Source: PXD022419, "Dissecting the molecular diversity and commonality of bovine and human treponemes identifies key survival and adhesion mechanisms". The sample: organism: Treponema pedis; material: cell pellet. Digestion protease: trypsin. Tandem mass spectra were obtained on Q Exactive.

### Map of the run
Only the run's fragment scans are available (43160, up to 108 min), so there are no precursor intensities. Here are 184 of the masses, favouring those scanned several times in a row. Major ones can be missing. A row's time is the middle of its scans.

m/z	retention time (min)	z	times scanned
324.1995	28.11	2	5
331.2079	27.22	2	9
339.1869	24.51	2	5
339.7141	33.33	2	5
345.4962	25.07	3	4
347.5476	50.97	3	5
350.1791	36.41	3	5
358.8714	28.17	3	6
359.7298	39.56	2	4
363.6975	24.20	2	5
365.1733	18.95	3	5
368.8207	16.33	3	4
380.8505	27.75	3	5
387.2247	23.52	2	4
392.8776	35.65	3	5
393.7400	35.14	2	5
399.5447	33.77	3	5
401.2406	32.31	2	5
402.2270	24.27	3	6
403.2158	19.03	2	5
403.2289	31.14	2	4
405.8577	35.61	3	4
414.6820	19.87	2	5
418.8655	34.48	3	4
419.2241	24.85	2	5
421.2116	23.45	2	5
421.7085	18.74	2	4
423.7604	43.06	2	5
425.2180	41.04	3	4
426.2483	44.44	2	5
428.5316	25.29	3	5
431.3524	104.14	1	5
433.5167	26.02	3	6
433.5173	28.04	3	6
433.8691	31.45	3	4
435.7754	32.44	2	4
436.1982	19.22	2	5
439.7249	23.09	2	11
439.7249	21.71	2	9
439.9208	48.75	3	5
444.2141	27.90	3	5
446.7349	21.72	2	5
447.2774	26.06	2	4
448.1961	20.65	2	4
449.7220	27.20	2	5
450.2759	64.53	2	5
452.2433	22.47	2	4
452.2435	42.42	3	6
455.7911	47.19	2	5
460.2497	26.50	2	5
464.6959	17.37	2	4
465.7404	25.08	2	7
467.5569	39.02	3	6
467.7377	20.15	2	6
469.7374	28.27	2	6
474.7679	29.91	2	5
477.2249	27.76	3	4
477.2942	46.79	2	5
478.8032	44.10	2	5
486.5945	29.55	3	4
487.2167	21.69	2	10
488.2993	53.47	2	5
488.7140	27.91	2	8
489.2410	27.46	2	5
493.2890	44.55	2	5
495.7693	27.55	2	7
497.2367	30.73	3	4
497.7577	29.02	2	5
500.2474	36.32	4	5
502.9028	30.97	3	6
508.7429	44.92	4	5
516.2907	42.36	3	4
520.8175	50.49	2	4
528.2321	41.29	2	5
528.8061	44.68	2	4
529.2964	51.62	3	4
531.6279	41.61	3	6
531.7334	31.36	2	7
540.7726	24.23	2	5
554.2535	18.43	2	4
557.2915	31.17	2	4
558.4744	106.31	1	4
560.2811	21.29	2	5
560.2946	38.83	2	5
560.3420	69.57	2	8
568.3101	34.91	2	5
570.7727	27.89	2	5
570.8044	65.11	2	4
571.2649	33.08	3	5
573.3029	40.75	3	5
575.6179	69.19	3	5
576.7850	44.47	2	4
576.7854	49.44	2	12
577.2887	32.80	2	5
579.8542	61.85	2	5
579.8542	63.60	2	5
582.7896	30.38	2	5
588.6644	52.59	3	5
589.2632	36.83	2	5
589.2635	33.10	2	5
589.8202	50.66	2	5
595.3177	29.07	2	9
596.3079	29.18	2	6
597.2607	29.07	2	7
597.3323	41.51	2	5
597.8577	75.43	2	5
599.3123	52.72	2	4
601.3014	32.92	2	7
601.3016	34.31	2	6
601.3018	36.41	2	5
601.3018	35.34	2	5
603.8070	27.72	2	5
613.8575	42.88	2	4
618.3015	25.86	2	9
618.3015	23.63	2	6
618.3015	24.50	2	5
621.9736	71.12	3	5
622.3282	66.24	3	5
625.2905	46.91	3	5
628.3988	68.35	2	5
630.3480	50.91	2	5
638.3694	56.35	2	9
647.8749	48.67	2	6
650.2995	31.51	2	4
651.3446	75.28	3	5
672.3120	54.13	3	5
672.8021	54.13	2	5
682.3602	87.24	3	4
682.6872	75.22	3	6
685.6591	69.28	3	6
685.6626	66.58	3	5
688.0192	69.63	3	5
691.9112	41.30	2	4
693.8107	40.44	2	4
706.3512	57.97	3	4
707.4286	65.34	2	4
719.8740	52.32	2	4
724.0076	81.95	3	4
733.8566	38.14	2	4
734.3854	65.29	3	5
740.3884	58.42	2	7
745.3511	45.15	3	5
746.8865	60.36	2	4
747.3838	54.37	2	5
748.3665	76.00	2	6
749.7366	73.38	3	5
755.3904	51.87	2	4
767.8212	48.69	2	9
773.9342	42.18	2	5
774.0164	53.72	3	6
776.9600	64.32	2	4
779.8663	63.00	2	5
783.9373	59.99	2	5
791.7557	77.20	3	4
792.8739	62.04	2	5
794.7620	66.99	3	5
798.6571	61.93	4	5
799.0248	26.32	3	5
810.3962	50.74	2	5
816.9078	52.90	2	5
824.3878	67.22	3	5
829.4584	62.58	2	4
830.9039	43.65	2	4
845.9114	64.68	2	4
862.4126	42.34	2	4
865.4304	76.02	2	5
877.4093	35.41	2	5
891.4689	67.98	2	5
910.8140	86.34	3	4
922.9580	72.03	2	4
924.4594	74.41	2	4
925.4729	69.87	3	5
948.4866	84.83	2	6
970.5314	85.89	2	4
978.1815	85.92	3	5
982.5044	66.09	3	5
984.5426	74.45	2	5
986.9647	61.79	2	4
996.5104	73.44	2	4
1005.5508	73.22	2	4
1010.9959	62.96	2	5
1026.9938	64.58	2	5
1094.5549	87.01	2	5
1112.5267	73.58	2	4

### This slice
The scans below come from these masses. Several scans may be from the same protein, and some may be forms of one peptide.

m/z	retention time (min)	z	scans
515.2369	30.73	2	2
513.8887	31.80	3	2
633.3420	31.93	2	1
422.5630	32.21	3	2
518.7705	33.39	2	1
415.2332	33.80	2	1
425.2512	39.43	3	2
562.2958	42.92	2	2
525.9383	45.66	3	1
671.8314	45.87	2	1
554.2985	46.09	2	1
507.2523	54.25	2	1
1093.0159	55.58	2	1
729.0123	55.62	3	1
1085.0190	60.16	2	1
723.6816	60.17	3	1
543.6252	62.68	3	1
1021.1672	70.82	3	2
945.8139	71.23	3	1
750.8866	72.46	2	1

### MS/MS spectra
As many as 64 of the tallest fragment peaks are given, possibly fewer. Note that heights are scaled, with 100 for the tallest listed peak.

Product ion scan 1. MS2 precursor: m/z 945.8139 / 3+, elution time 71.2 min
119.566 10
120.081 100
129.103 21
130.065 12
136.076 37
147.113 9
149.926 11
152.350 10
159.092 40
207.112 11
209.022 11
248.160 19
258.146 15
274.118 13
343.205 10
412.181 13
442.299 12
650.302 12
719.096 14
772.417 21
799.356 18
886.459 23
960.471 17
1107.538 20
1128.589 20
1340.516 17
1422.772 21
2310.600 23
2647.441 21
Labelled peaks:
120.081 imm(F)
129.103 y1-H2O
147.113 y1
159.092 imm(W)
248.160 y2
274.118 int SW
412.181 int NPAE
772.417 y7
886.459 y8
960.471 b9
1107.538 b10
1128.589 y10
Sequences that fit:
- KIDSSLVC[Carbamidomethyl]GFLVDSWEINPAENLTK - 90%

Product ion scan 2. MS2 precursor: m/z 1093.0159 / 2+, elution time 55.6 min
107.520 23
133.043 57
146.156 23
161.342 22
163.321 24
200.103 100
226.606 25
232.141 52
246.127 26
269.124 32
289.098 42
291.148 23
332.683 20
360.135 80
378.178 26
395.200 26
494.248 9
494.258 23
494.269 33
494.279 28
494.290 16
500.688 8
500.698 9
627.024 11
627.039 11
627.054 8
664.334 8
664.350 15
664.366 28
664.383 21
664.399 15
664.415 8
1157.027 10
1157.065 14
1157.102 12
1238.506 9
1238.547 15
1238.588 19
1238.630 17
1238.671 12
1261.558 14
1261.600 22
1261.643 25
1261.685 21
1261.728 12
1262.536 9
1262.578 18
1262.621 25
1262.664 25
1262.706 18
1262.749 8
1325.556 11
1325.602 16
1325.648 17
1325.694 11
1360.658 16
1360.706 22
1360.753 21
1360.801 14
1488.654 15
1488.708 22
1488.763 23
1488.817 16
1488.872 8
Labelled peaks:
133.043 imm(C(cam))
200.103 b2
232.141 y2
289.098 int C[Carbamidomethyl]GA
360.135 b3
378.178 y3-NH3
395.200 y3
494.269 y4
664.383 y6
1238.630 y12
1325.648 y13
Sequences that fit:
- AQC[Carbamidomethyl]LC[Carbamidomethyl]GAVSGGEM[Oxidation]ALGIVYGR - 90%

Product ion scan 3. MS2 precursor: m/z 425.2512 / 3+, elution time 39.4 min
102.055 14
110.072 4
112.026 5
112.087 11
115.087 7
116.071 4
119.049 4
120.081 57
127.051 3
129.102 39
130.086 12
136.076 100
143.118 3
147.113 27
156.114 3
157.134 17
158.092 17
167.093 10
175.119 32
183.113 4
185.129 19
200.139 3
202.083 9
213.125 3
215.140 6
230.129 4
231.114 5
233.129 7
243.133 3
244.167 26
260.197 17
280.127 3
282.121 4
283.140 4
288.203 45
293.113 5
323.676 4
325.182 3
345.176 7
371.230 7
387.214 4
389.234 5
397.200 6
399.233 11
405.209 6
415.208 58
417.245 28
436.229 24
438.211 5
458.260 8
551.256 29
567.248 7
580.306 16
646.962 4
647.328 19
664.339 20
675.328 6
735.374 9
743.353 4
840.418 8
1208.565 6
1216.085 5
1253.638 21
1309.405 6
Labelled peaks:
102.055 imm(E)
129.102 y1-H2O
130.086 y1-NH3
147.113 y1
213.125 b2-NH3
260.197 y2
345.176 b3
371.230 y3-H2O
389.234 y3
458.260 b4
Sequences that fit:
- KTDIISNIELK - 85%

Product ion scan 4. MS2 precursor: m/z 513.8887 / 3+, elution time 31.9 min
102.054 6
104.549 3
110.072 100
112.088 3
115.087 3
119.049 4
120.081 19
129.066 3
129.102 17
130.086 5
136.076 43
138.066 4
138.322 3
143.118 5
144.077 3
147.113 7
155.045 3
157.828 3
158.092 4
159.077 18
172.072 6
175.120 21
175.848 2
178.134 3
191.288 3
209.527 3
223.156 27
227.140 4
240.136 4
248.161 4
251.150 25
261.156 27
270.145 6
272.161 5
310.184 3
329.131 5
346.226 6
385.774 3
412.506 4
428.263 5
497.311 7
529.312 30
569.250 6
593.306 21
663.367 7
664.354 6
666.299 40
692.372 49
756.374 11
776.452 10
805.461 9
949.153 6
Labelled peaks:
102.054 imm(E)
110.072 imm(H)
112.088 imm(R-NH3)
136.076 imm(Y)
144.077 a2
155.045 b2-NH3
158.092 y1-NH3
172.072 b2
175.120 y1
329.131 int PC[Carbamidomethyl]A
569.250 y4
666.299 y5
Sequences that fit:
- NGIEC[Carbamidomethyl]YHPC[Carbamidomethyl]AYR - 65%

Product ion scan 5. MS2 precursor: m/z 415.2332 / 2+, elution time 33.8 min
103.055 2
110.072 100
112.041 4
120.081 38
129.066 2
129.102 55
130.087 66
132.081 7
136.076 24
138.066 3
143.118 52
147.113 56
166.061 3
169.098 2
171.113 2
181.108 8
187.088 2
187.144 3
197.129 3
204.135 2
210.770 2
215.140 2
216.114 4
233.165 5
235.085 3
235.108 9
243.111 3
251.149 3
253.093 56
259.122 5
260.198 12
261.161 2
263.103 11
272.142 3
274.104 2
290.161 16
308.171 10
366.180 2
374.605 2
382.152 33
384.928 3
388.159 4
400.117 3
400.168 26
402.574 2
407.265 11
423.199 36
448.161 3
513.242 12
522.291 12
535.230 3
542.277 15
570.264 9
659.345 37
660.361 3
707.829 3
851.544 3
Labelled peaks:
110.072 imm(H)
120.081 imm(F)
129.102 y1-H2O
130.087 y1-NH3
143.118 a2
147.113 y1
171.113 b2
233.165 int FI-CO
235.108 int DF-CO
251.149 int LH
253.093 int HD
260.198 y2
261.161 int FI
263.103 int DF
290.161 b3-H2O
308.171 b3
366.180 int LHD
407.265 y3
423.199 b4
513.242 int LHDF
522.291 y4
570.264 b5
659.345 y5
Sequences that fit:
- GLHDFIK - 99%

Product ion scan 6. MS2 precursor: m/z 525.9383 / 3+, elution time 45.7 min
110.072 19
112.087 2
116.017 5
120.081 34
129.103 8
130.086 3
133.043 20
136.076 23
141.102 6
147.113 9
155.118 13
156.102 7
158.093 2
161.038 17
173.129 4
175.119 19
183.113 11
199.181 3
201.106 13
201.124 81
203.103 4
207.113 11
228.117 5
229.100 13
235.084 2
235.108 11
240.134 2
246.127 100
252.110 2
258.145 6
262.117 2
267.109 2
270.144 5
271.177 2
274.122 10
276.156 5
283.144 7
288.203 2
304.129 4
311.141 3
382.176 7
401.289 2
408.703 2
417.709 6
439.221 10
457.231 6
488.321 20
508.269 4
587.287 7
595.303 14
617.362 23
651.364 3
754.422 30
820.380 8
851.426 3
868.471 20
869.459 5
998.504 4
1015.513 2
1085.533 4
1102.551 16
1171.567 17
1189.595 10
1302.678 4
Labelled peaks:
110.072 imm(H)
112.087 imm(R-NH3)
120.081 imm(F)
133.043 a1
158.093 y1-NH3
173.129 int IS-CO
175.119 y1
183.113 int IS-H2O
201.124 int IS
207.113 int SF-CO
235.108 int SF
246.127 a2
252.110 int NH
262.117 int FN
267.109 int HE
271.177 y2-NH3
274.122 b2
288.203 y2
401.289 y3
488.321 y4
508.269 y8²⁺
595.303 y10²⁺
617.362 y5
754.422 y6
851.426 y7-NH3
868.471 y7
998.504 y8-NH3
1085.533 y9-NH3
1102.551 y9
1189.595 y10
1302.678 y11
Sequences that fit:
- C[Carbamidomethyl]IISSFNHESILR - 99%

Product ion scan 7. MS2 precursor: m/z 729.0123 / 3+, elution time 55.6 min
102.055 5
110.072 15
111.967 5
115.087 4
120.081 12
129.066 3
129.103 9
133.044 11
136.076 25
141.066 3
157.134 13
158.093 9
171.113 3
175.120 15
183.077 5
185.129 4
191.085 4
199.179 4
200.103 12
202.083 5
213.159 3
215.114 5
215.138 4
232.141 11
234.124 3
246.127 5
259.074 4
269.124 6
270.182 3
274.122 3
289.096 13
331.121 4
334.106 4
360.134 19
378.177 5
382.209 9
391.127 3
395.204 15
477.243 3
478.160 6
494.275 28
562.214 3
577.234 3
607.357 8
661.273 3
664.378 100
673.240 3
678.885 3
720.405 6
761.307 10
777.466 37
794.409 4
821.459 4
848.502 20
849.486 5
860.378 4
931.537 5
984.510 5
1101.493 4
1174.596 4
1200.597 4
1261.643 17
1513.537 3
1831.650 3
Same neutral mass as scan 2, at another charge and at about the same time. Recurring here: that scan's b2, b3, y2, y3, y4 and y6.
Labelled peaks:
102.055 imm(E)
129.066 int GA
133.044 imm(C(cam))
136.076 imm(Y)
157.134 int AL-CO
158.093 y1-NH3
171.113 int AV
175.120 y1
183.077 b2-NH3
185.129 int AL
200.103 b2
202.083 int SGG
213.159 int IV
215.114 y2-NH3
232.141 y2
246.127 int C[Carbamidomethyl]L-CO
270.182 int GIV
274.122 int C[Carbamidomethyl]L
289.096 int QC[Carbamidomethyl]
334.106 int GEM[Oxidation]
360.134 b3
378.177 y3-NH3
391.127 int GGEM[Oxidation]
395.204 y3
477.243 y4-NH3
494.275 y4
562.214 int QC[Carbamidomethyl]LC[Carbamidomethyl]
607.357 y5
664.378 y6
673.240 b6-NH3
761.307 b7
777.466 y7
848.502 y8
860.378 b8
931.537 y9-CH4SO
Sequences that fit:
- AQC[Carbamidomethyl]LC[Carbamidomethyl]GAVSGGEM[Oxidation]ALGIVYGR - 99%

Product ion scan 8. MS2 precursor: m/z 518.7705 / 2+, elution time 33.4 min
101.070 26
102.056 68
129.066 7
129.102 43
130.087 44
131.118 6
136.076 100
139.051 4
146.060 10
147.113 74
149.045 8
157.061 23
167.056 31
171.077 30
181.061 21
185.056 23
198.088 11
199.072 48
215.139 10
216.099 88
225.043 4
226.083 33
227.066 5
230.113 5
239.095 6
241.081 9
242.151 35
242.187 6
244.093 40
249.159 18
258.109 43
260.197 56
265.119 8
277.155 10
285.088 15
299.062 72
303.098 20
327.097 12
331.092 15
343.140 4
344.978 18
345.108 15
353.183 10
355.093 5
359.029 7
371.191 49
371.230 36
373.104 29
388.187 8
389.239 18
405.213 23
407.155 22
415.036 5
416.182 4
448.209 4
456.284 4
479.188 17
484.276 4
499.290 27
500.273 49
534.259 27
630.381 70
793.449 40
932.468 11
Labelled peaks:
101.070 imm(Q)
102.056 imm(E)
129.102 y1-H2O
130.087 y1-NH3
136.076 imm(Y)
147.113 y1
216.099 a2
226.083 b2-H2O
227.066 b2-NH3
230.113 int QE-CO
242.151 int LQ
242.187 y2-H2O
244.093 b2
249.159 int YL-CO
258.109 int QE
260.197 y2
277.155 int YL
353.183 int LQE-H2O
371.191 int LQE
371.230 y3-H2O
389.239 y3
405.213 int YLQ
407.155 b3
484.276 int LQEI
499.290 y4-H2O
500.273 y4-NH3
534.259 int EYLQ
630.381 y5
793.449 y6
Sequences that fit:
- NEYLQEIK - 99%

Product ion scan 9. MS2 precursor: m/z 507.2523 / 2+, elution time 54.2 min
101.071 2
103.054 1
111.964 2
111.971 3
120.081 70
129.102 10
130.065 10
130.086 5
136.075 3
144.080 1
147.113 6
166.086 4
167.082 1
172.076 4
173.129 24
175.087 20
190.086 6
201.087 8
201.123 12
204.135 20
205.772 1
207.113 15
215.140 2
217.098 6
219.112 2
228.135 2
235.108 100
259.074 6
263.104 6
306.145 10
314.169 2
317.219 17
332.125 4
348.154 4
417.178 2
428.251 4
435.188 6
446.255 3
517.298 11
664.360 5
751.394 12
Labelled peaks:
120.081 imm(F)
129.102 y1-H2O
130.086 y1-NH3
147.113 y1
201.087 int AE
204.135 y2
219.112 int FA
235.108 a2
263.104 b2
306.145 int SFA
314.169 int AEL
317.219 y3
332.125 b3-H2O
348.154 int FAE
428.251 y4-H2O
435.188 int SFAE
446.255 y4
517.298 y5
664.360 y6
751.394 y7
Sequences that fit:
- DFSFAELGK - 99%

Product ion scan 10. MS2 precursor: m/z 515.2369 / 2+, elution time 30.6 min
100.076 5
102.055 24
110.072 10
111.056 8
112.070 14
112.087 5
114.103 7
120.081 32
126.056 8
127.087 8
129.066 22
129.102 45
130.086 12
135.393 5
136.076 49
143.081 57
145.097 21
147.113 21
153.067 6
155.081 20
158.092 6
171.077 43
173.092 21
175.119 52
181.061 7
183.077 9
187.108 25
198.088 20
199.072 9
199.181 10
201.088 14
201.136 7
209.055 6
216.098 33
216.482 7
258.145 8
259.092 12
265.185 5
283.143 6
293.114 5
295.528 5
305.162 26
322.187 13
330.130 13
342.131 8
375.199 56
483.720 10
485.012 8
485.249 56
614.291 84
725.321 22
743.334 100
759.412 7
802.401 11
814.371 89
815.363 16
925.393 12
Labelled peaks:
102.055 imm(E)
112.087 imm(R-NH3)
120.081 imm(F)
136.076 imm(Y)
145.097 int TA-CO
155.081 int TA-H2O
158.092 y1-NH3
173.092 int TA
175.119 y1
183.077 int AE-H2O
198.088 b2-H2O
199.072 b2-NH3
201.088 int AE
216.098 b2
259.092 int EE
293.114 int EY
305.162 y2-NH3
322.187 y2
330.130 int AEE
485.249 y3
614.291 y4
725.321 y5-H2O
743.334 y5
814.371 y6
Sequences that fit:
- NTAEEYFR - 99%

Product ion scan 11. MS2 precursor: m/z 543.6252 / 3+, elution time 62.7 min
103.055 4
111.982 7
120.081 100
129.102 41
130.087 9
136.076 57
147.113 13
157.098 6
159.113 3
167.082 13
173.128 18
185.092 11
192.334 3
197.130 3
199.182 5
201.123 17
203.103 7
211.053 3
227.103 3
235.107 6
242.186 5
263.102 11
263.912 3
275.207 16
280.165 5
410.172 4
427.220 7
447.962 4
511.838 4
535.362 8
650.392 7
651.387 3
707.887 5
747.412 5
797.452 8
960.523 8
Labelled peaks:
120.081 imm(F)
129.102 y1-H2O
130.087 y1-NH3
136.076 imm(Y)
147.113 y1
157.098 int PS-CO
167.082 int PS-H2O
173.128 int SL-CO
185.092 int PS
201.123 int SL
235.107 int FD-CO
242.186 int IK
263.102 int FD
275.207 y2
280.165 b3-H2O
410.172 int FDF
427.220 int PSLE
535.362 y4
650.392 y5
797.452 y6
960.523 y7
Sequences that fit:
- IPSLEEYFDFIKK - 98%

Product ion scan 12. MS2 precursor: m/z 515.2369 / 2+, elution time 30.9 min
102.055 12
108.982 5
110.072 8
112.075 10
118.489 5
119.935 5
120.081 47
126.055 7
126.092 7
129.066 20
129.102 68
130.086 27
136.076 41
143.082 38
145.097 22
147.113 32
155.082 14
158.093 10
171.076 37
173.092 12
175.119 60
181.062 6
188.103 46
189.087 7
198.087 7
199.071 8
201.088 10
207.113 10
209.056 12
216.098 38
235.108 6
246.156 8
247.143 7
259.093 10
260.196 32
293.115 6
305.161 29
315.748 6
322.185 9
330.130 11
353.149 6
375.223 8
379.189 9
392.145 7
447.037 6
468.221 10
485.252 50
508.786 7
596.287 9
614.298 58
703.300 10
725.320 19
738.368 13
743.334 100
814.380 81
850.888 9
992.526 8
Same precursor as scan 10 and at about the same time. The peaks in common include that scan's b2, y1, y2, y3, y4, y5 and y6.
Labelled peaks:
102.055 imm(E)
120.081 imm(F)
136.076 imm(Y)
145.097 int TA-CO
155.082 int TA-H2O
158.093 y1-NH3
173.092 int TA
175.119 y1
188.103 a2
198.087 b2-H2O
199.071 b2-NH3
201.088 int AE
216.098 b2
259.093 int EE
293.115 int EY
305.161 y2-NH3
322.185 y2
330.130 int AEE
468.221 y3-NH3
485.252 y3
596.287 y4-H2O
614.298 y4
725.320 y5-H2O
743.334 y5
814.380 y6
Sequences that fit:
- NTAEEYFR - 99%

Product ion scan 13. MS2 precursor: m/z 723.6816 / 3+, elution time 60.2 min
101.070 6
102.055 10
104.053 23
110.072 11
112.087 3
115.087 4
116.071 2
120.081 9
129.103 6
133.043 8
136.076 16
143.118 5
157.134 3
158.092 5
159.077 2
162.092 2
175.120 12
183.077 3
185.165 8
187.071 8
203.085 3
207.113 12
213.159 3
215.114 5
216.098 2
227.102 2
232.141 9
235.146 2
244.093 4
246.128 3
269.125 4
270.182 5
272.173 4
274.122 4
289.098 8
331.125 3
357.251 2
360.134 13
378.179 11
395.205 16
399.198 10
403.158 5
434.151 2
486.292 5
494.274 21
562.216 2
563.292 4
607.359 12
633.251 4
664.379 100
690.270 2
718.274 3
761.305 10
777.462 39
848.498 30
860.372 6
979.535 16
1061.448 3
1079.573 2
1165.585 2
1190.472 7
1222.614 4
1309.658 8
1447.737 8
Relative to scan 7, the neutral mass is about 15.99 Da lighter. Recurring here: that scan's y1, y2, y3, y4, y5, y6, y7 and y8.
Labelled peaks:
101.070 imm(Q)
102.055 imm(E)
104.053 imm(M)
112.087 imm(R-NH3)
133.043 imm(C(cam))
136.076 imm(Y)
158.092 y1-NH3
159.077 int GE-CO
175.120 y1
183.077 b2-NH3
185.165 int IV-CO
187.071 int GE
203.085 int MA
213.159 int IV
215.114 y2-NH3
232.141 y2
244.093 int GGE
246.128 int C[Carbamidomethyl]L-CO
270.182 int GIV
274.122 int C[Carbamidomethyl]L
289.098 int QC[Carbamidomethyl]
331.125 int SGGE
360.134 b3
378.179 y3-NH3
395.205 y3
434.151 int C[Carbamidomethyl]LC[Carbamidomethyl]
494.274 y4
562.216 int QC[Carbamidomethyl]LC[Carbamidomethyl]
607.359 y5
633.251 b5
664.379 y6
690.270 b6
761.305 b7
777.462 y7
848.498 y8
860.372 b8
979.535 y9
1061.448 b11
1165.585 y11
1190.472 b12
1222.614 y12
1309.658 y13
Sequences that fit:
- AQC[Carbamidomethyl]LC[Carbamidomethyl]GAVSGGEMALGIVYGR - 99%

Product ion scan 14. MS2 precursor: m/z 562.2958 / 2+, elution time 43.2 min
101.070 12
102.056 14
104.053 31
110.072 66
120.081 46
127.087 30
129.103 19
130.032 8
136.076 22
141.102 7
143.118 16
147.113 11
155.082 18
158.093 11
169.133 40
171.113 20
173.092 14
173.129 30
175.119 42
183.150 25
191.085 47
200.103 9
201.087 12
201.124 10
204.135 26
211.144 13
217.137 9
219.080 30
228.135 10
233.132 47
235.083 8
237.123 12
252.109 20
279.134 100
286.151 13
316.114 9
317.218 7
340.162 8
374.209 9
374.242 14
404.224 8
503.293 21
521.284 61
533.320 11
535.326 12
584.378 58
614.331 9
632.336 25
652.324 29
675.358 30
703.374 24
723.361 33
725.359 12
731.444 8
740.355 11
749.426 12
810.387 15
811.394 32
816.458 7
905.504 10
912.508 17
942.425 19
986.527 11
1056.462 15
Labelled peaks:
104.053 imm(M)
120.081 imm(F)
129.103 y1-H2O
147.113 y1
155.082 b2-CH4SO
191.085 a2
204.135 y2
219.080 b2
228.135 int GLG
317.218 y3
374.242 y4
584.378 y6
731.444 y7
905.504 y9
Sequences that fit:
- M[Oxidation]ASSFPIGLGK - 99%

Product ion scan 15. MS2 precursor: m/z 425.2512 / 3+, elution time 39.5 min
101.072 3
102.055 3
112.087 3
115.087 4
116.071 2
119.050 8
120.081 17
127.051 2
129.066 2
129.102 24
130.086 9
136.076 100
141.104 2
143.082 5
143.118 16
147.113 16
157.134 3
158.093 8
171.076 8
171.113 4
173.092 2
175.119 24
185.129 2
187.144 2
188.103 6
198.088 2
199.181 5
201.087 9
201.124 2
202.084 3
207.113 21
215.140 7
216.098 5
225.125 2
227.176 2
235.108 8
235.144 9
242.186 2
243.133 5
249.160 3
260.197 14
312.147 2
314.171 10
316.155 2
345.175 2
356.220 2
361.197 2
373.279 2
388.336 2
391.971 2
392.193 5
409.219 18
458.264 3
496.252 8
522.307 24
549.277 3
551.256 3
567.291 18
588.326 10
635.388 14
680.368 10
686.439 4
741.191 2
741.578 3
Labelled peaks:
102.055 imm(E)
129.102 y1-H2O
130.086 y1-NH3
147.113 y1
173.092 b3²⁺
242.186 y2-H2O
260.197 y2
345.175 b3
458.264 b4
Sequences that fit:
- KTDIISNIELK - 45%

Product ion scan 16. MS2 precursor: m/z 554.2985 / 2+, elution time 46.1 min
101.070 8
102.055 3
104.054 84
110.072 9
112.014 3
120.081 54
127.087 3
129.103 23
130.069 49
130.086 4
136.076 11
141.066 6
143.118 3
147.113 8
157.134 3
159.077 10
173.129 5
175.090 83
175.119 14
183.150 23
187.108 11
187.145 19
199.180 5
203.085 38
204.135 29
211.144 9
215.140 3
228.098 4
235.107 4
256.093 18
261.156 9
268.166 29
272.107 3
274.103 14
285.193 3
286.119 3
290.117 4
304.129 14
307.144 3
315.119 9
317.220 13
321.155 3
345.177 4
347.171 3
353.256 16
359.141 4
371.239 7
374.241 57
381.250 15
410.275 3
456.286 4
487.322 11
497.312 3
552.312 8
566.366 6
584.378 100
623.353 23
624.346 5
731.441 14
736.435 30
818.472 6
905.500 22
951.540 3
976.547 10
Relative to scan 14, the neutral mass is about 15.99 Da lighter. Recurring here: scan 14's y1, y2, y3, y4, y6, y7 and y9. Moved by the same mass: that scan's b2 to 203.085.
Labelled peaks:
104.054 imm(M)
120.081 imm(F)
129.103 y1-H2O
130.086 y1-NH3
147.113 y1
175.090 a2
183.150 int PI-CO
187.108 y2-NH3
203.085 b2
204.135 y2
211.144 int PI
235.107 int SF
268.166 int PIG
272.107 b3-H2O
290.117 b3
317.220 y3
359.141 b4-H2O
374.241 y4
381.250 int PIGL
487.322 y5
584.378 y6
731.441 y7
818.472 y8
905.500 y9
976.547 y10
Sequences that fit:
- MASSFPIGLGK - 99%
Likely also present: ASDVLATLYR (2+, m/z 554.81): b2 159.077, y1 175.119, b3 274.103, y4 552.312, y5 623.353, y6 736.435

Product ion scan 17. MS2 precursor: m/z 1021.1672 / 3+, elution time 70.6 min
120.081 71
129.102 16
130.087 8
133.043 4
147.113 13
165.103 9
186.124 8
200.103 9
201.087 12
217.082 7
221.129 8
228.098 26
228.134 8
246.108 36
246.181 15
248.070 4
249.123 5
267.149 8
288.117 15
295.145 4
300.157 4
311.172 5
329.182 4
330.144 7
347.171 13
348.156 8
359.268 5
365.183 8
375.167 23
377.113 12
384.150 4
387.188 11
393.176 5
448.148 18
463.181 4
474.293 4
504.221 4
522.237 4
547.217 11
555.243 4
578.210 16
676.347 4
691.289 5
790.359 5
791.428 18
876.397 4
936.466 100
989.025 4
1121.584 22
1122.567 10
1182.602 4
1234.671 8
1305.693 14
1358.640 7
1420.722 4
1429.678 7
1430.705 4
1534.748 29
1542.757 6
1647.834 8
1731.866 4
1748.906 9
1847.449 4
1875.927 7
Labelled peaks:
120.081 imm(F)
129.102 y1-H2O
130.087 y1-NH3
133.043 imm(C(cam))
147.113 y1
186.124 int GK
201.087 int EA
217.082 int SE
221.129 int TF-CO
228.098 b3-H2O
228.134 int VQ
246.108 b3
246.181 y2
248.070 int C[Carbamidomethyl]S
249.123 int TF
267.149 int FF-CO
288.117 int SEA
295.145 int FF
300.157 int EAV
311.172 int VQT-H2O
329.182 int VQT
330.144 int PYS-H2O
348.156 int PYS
359.268 y3
365.183 a4
375.167 b4-H2O
377.113 int C[Carbamidomethyl]SE
387.188 int SEAV
393.176 b4
448.148 int C[Carbamidomethyl]SEA
463.181 int PYSD
474.293 y4
522.237 b5-H2O
578.210 int PYSDD
676.347 y6
691.289 int PYSDDI
936.466 y8
1121.584 y10
1234.671 y11
1305.693 y12
1420.722 y13
1534.748 y14
1647.834 y15
1731.866 y16-NH3
1748.906 y16
Sequences that fit:
- SGTFFC[Carbamidomethyl]SEAVVQTINDALGKPYSDDIVK - 99%

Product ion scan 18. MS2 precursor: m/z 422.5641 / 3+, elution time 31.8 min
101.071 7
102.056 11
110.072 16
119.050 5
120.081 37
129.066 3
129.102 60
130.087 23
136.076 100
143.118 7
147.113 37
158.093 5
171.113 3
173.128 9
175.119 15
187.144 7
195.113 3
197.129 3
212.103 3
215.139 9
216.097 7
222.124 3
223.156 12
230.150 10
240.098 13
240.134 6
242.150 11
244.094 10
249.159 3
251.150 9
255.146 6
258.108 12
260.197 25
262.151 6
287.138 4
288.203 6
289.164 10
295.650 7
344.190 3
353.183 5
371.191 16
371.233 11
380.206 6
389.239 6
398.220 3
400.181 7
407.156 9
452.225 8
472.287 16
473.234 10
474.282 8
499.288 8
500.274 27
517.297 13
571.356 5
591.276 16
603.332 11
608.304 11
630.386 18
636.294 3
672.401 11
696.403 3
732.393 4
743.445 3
Compared with scan 8, the neutral mass is about 229.14 Da heavier. Shared peaks include scan 8's y1, y2, y3 and y5. Moved by the same mass: scan 8's b2 to 473.234 (b4 here), b3 to 636.294 (b5 here).
Labelled peaks:
101.071 imm(Q)
102.056 imm(E)
129.102 y1-H2O
130.087 y1-NH3
136.076 imm(Y)
147.113 y1
230.150 b2
260.197 y2
344.190 b3
353.183 int LQE-H2O
371.191 int LQE
371.233 y3-H2O
389.239 y3
407.156 int NEY
473.234 b4
499.288 y4-H2O
500.274 y4-NH3
517.297 y4
608.304 a5
630.386 y5
636.294 b5
Sequences that fit:
- TKNEYLQEIK - 99%

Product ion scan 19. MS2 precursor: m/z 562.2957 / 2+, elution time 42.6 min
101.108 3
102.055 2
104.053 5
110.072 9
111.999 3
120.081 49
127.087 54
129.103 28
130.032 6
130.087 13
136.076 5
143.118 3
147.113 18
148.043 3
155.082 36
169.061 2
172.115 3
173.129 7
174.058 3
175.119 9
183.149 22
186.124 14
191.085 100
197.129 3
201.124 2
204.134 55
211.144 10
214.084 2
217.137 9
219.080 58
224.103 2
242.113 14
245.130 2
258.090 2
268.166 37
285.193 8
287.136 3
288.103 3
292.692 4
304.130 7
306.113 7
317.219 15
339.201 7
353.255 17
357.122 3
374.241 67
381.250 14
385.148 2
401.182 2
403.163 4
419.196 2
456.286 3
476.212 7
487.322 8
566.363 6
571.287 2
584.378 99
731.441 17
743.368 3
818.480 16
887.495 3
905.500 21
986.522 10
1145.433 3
The same precursor as scan 14. Shared peaks include scan 14's b2, y1, y2, y3, y4, y6, y7 and y9.
Labelled peaks:
101.108 imm(K)
104.053 imm(M)
120.081 imm(F)
129.103 y1-H2O
130.087 y1-NH3
147.113 y1
155.082 b2-CH4SO
183.149 int PI-CO
186.124 y2-H2O
191.085 a2
204.134 y2
211.144 int PI
219.080 b2
242.113 b3-CH4SO
245.130 int FP
268.166 int PIG
288.103 b3-H2O
292.692 y6²⁺
306.113 b3
317.219 y3
374.241 y4
381.250 int PIGL
419.196 int SSFP
476.212 b5-CH4SO
487.322 y5
584.378 y6
731.441 y7
818.480 y8
887.495 y9-H2O
905.500 y9
Sequences that fit:
- M[Oxidation]ASSFPIGLGK - 99%

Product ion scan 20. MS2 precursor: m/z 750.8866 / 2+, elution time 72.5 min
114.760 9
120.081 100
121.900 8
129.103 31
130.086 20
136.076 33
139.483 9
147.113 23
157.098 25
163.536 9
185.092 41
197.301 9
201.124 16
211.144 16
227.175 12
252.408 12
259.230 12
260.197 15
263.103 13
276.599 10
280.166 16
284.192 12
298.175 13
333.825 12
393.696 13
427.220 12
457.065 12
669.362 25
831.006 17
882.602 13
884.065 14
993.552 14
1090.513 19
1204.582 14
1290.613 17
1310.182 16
Labelled peaks:
120.081 imm(F)
129.103 y1-H2O
130.086 y1-NH3
136.076 imm(Y)
147.113 y1
157.098 int PS-CO
185.092 int PS
201.124 int SL
211.144 b2
260.197 y2
263.103 int FD
280.166 b3-H2O
298.175 b3
427.220 int PSLE
669.362 y5
1090.513 y8
Sequences that fit:
- IPSLEEYFDFIK - 99%

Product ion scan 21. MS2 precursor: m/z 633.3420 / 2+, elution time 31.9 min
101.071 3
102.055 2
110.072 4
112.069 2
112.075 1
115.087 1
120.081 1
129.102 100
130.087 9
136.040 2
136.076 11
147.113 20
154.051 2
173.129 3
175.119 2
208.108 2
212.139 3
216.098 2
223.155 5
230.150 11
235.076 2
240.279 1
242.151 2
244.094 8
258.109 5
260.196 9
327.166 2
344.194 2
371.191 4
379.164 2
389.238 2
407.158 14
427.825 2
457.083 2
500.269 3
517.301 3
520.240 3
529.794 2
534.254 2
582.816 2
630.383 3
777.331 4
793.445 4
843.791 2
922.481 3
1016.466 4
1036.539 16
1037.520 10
The same neutral mass as scan 18, in a different charge state and at about the same time. Shared peaks include scan 18's b2, b3, y1, y2, y3, y4 and y5.
Labelled peaks:
101.071 imm(Q)
102.055 imm(E)
129.102 y1-H2O
130.087 y1-NH3
136.076 imm(Y)
147.113 y1
212.139 b2-H2O
230.150 b2
260.196 y2
327.166 b3-NH3
344.194 b3
371.191 int LQE
389.238 y3
407.158 int NEY
500.269 y4-NH3
517.301 y4
520.240 int NEYL
534.254 int EYLQ
582.816 y9²⁺
630.383 y5
793.445 y6
922.481 y7
1036.539 y8
Sequences that fit:
- TKNEYLQEIK - 99%

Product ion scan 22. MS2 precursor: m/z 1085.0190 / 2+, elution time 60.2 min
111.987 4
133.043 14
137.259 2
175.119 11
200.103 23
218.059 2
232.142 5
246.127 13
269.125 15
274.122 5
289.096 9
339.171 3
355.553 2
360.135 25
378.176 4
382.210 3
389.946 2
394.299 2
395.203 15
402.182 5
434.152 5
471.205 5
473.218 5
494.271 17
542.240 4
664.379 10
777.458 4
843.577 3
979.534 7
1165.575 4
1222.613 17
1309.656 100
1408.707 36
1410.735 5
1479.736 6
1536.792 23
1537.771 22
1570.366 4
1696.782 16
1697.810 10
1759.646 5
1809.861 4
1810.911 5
The same neutral mass as scan 13, at another charge and at about the same time. Shared peaks include that scan's y2, y3, y4, y6, y7, y9, y12 and y13.
Labelled peaks:
133.043 imm(C(cam))
175.119 y1
200.103 b2
218.059 int C[Carbamidomethyl]G
232.142 y2
246.127 int C[Carbamidomethyl]L-CO
274.122 int C[Carbamidomethyl]L
289.096 int QC[Carbamidomethyl]
360.135 b3
378.176 y3-NH3
395.203 y3
402.182 int QC[Carbamidomethyl]L
434.152 int C[Carbamidomethyl]LC[Carbamidomethyl]
473.218 b4
494.271 y4
664.379 y6
777.458 y7
979.534 y9
1222.613 y12
1309.656 y13
1408.707 y14
1479.736 y15
1536.792 y16
1696.782 y17
Sequences that fit:
- AQC[Carbamidomethyl]LC[Carbamidomethyl]GAVSGGEMALGIVYGR - 99%

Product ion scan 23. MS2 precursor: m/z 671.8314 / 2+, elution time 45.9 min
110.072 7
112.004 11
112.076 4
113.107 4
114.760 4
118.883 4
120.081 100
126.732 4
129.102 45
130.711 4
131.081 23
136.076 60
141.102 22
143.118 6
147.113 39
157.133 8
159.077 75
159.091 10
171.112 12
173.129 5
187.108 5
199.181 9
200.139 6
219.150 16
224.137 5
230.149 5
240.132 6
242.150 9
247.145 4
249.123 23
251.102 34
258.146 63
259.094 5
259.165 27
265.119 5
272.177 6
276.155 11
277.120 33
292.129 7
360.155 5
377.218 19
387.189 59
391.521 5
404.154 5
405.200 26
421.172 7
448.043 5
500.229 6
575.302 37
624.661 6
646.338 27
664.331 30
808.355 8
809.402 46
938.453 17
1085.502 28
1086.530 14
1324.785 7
Labelled peaks:
120.081 imm(F)
129.102 y1-H2O
131.081 a2
136.076 imm(Y)
143.118 int GI-CO
147.113 y1
159.077 b2
171.112 int GI
219.150 int VF-CO
230.149 a3
240.132 b3-H2O
242.150 int AGI
247.145 int VF
249.123 int FE-CO
258.146 b3
276.155 y2
277.120 int FE
292.129 int YAG
387.189 y3-H2O
405.200 y3
421.172 int EYAG
575.302 y5
646.338 y6
809.402 y7
938.453 b9
1085.502 y9
Sequences that fit:
- TGVFEYAGIEEK - 99%

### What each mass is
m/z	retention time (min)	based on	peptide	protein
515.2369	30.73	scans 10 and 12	NTAEEYFR	C_GCAxxG_C_C family protein (S6A892)
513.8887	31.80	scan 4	NGIEC[Carbamidomethyl]YHPC[Carbamidomethyl]AYR (uncertain)	Glycerophosphoryl diester phosphodiesterase (S5ZKK9), if the peptide is right
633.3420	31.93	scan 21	TKNEYLQEIK	C_GCAxxG_C_C family protein (S6A892)
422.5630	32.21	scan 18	TKNEYLQEIK	C_GCAxxG_C_C family protein (S6A892)
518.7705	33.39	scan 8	NEYLQEIK	C_GCAxxG_C_C family protein (S6A892)
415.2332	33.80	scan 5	GLHDFIK	C_GCAxxG_C_C family protein (S6A892)
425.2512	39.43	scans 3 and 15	KTDIISNIELK	Glycerophosphoryl diester phosphodiesterase (S5ZKK9)
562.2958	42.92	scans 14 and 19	M[Oxidation]ASSFPIGLGK	C_GCAxxG_C_C family protein (S6A892)
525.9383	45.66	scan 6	C[Carbamidomethyl]IISSFNHESILR	Glycerophosphoryl diester phosphodiesterase (S5ZKK9)
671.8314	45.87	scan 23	TGVFEYAGIEEK	Glycerophosphoryl diester phosphodiesterase (S5ZKK9)
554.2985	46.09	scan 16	MASSFPIGLGK	C_GCAxxG_C_C family protein (S6A892)
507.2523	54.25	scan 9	DFSFAELGK	Glycerophosphoryl diester phosphodiesterase (S5ZKK9)
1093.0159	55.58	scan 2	AQC[Carbamidomethyl]LC[Carbamidomethyl]GAVSGGEM[Oxidation]ALGIVYGR	C_GCAxxG_C_C family protein (S6A892)
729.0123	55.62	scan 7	AQC[Carbamidomethyl]LC[Carbamidomethyl]GAVSGGEM[Oxidation]ALGIVYGR	C_GCAxxG_C_C family protein (S6A892)
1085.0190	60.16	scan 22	AQC[Carbamidomethyl]LC[Carbamidomethyl]GAVSGGEMALGIVYGR	C_GCAxxG_C_C family protein (S6A892)
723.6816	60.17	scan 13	AQC[Carbamidomethyl]LC[Carbamidomethyl]GAVSGGEMALGIVYGR	C_GCAxxG_C_C family protein (S6A892)
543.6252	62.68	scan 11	IPSLEEYFDFIKK	Glycerophosphoryl diester phosphodiesterase (S5ZKK9)
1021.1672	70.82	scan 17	SGTFFC[Carbamidomethyl]SEAVVQTINDALGKPYSDDIVK	C_GCAxxG_C_C family protein (S6A892)
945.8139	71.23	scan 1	KIDSSLVC[Carbamidomethyl]GFLVDSWEINPAENLTK	Glycerophosphoryl diester phosphodiesterase (S5ZKK9)
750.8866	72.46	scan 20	IPSLEEYFDFIK	Glycerophosphoryl diester phosphodiesterase (S5ZKK9)

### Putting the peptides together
- Scans 1, 3, 6, 9, 11, 20 and 23: 7 peptides of Glycerophosphoryl diester phosphodiesterase (TPE_0586, S5ZKK9, Treponema pedis). These scans cover residues 67-75, 99-133, 147-159 and 162-186 of its 250 residues. Scans 4 and 15 may belong here too.
- Scans 2, 5, 7, 8, 10, 12, 13, 14, 16, 17, 18, 19, 21 and 22: 7 peptides of C_GCAxxG_C_C family protein (TPE_0928, S6A892, Treponema pedis). These scans cover residues 3-80 and 96-102 of its 155 residues.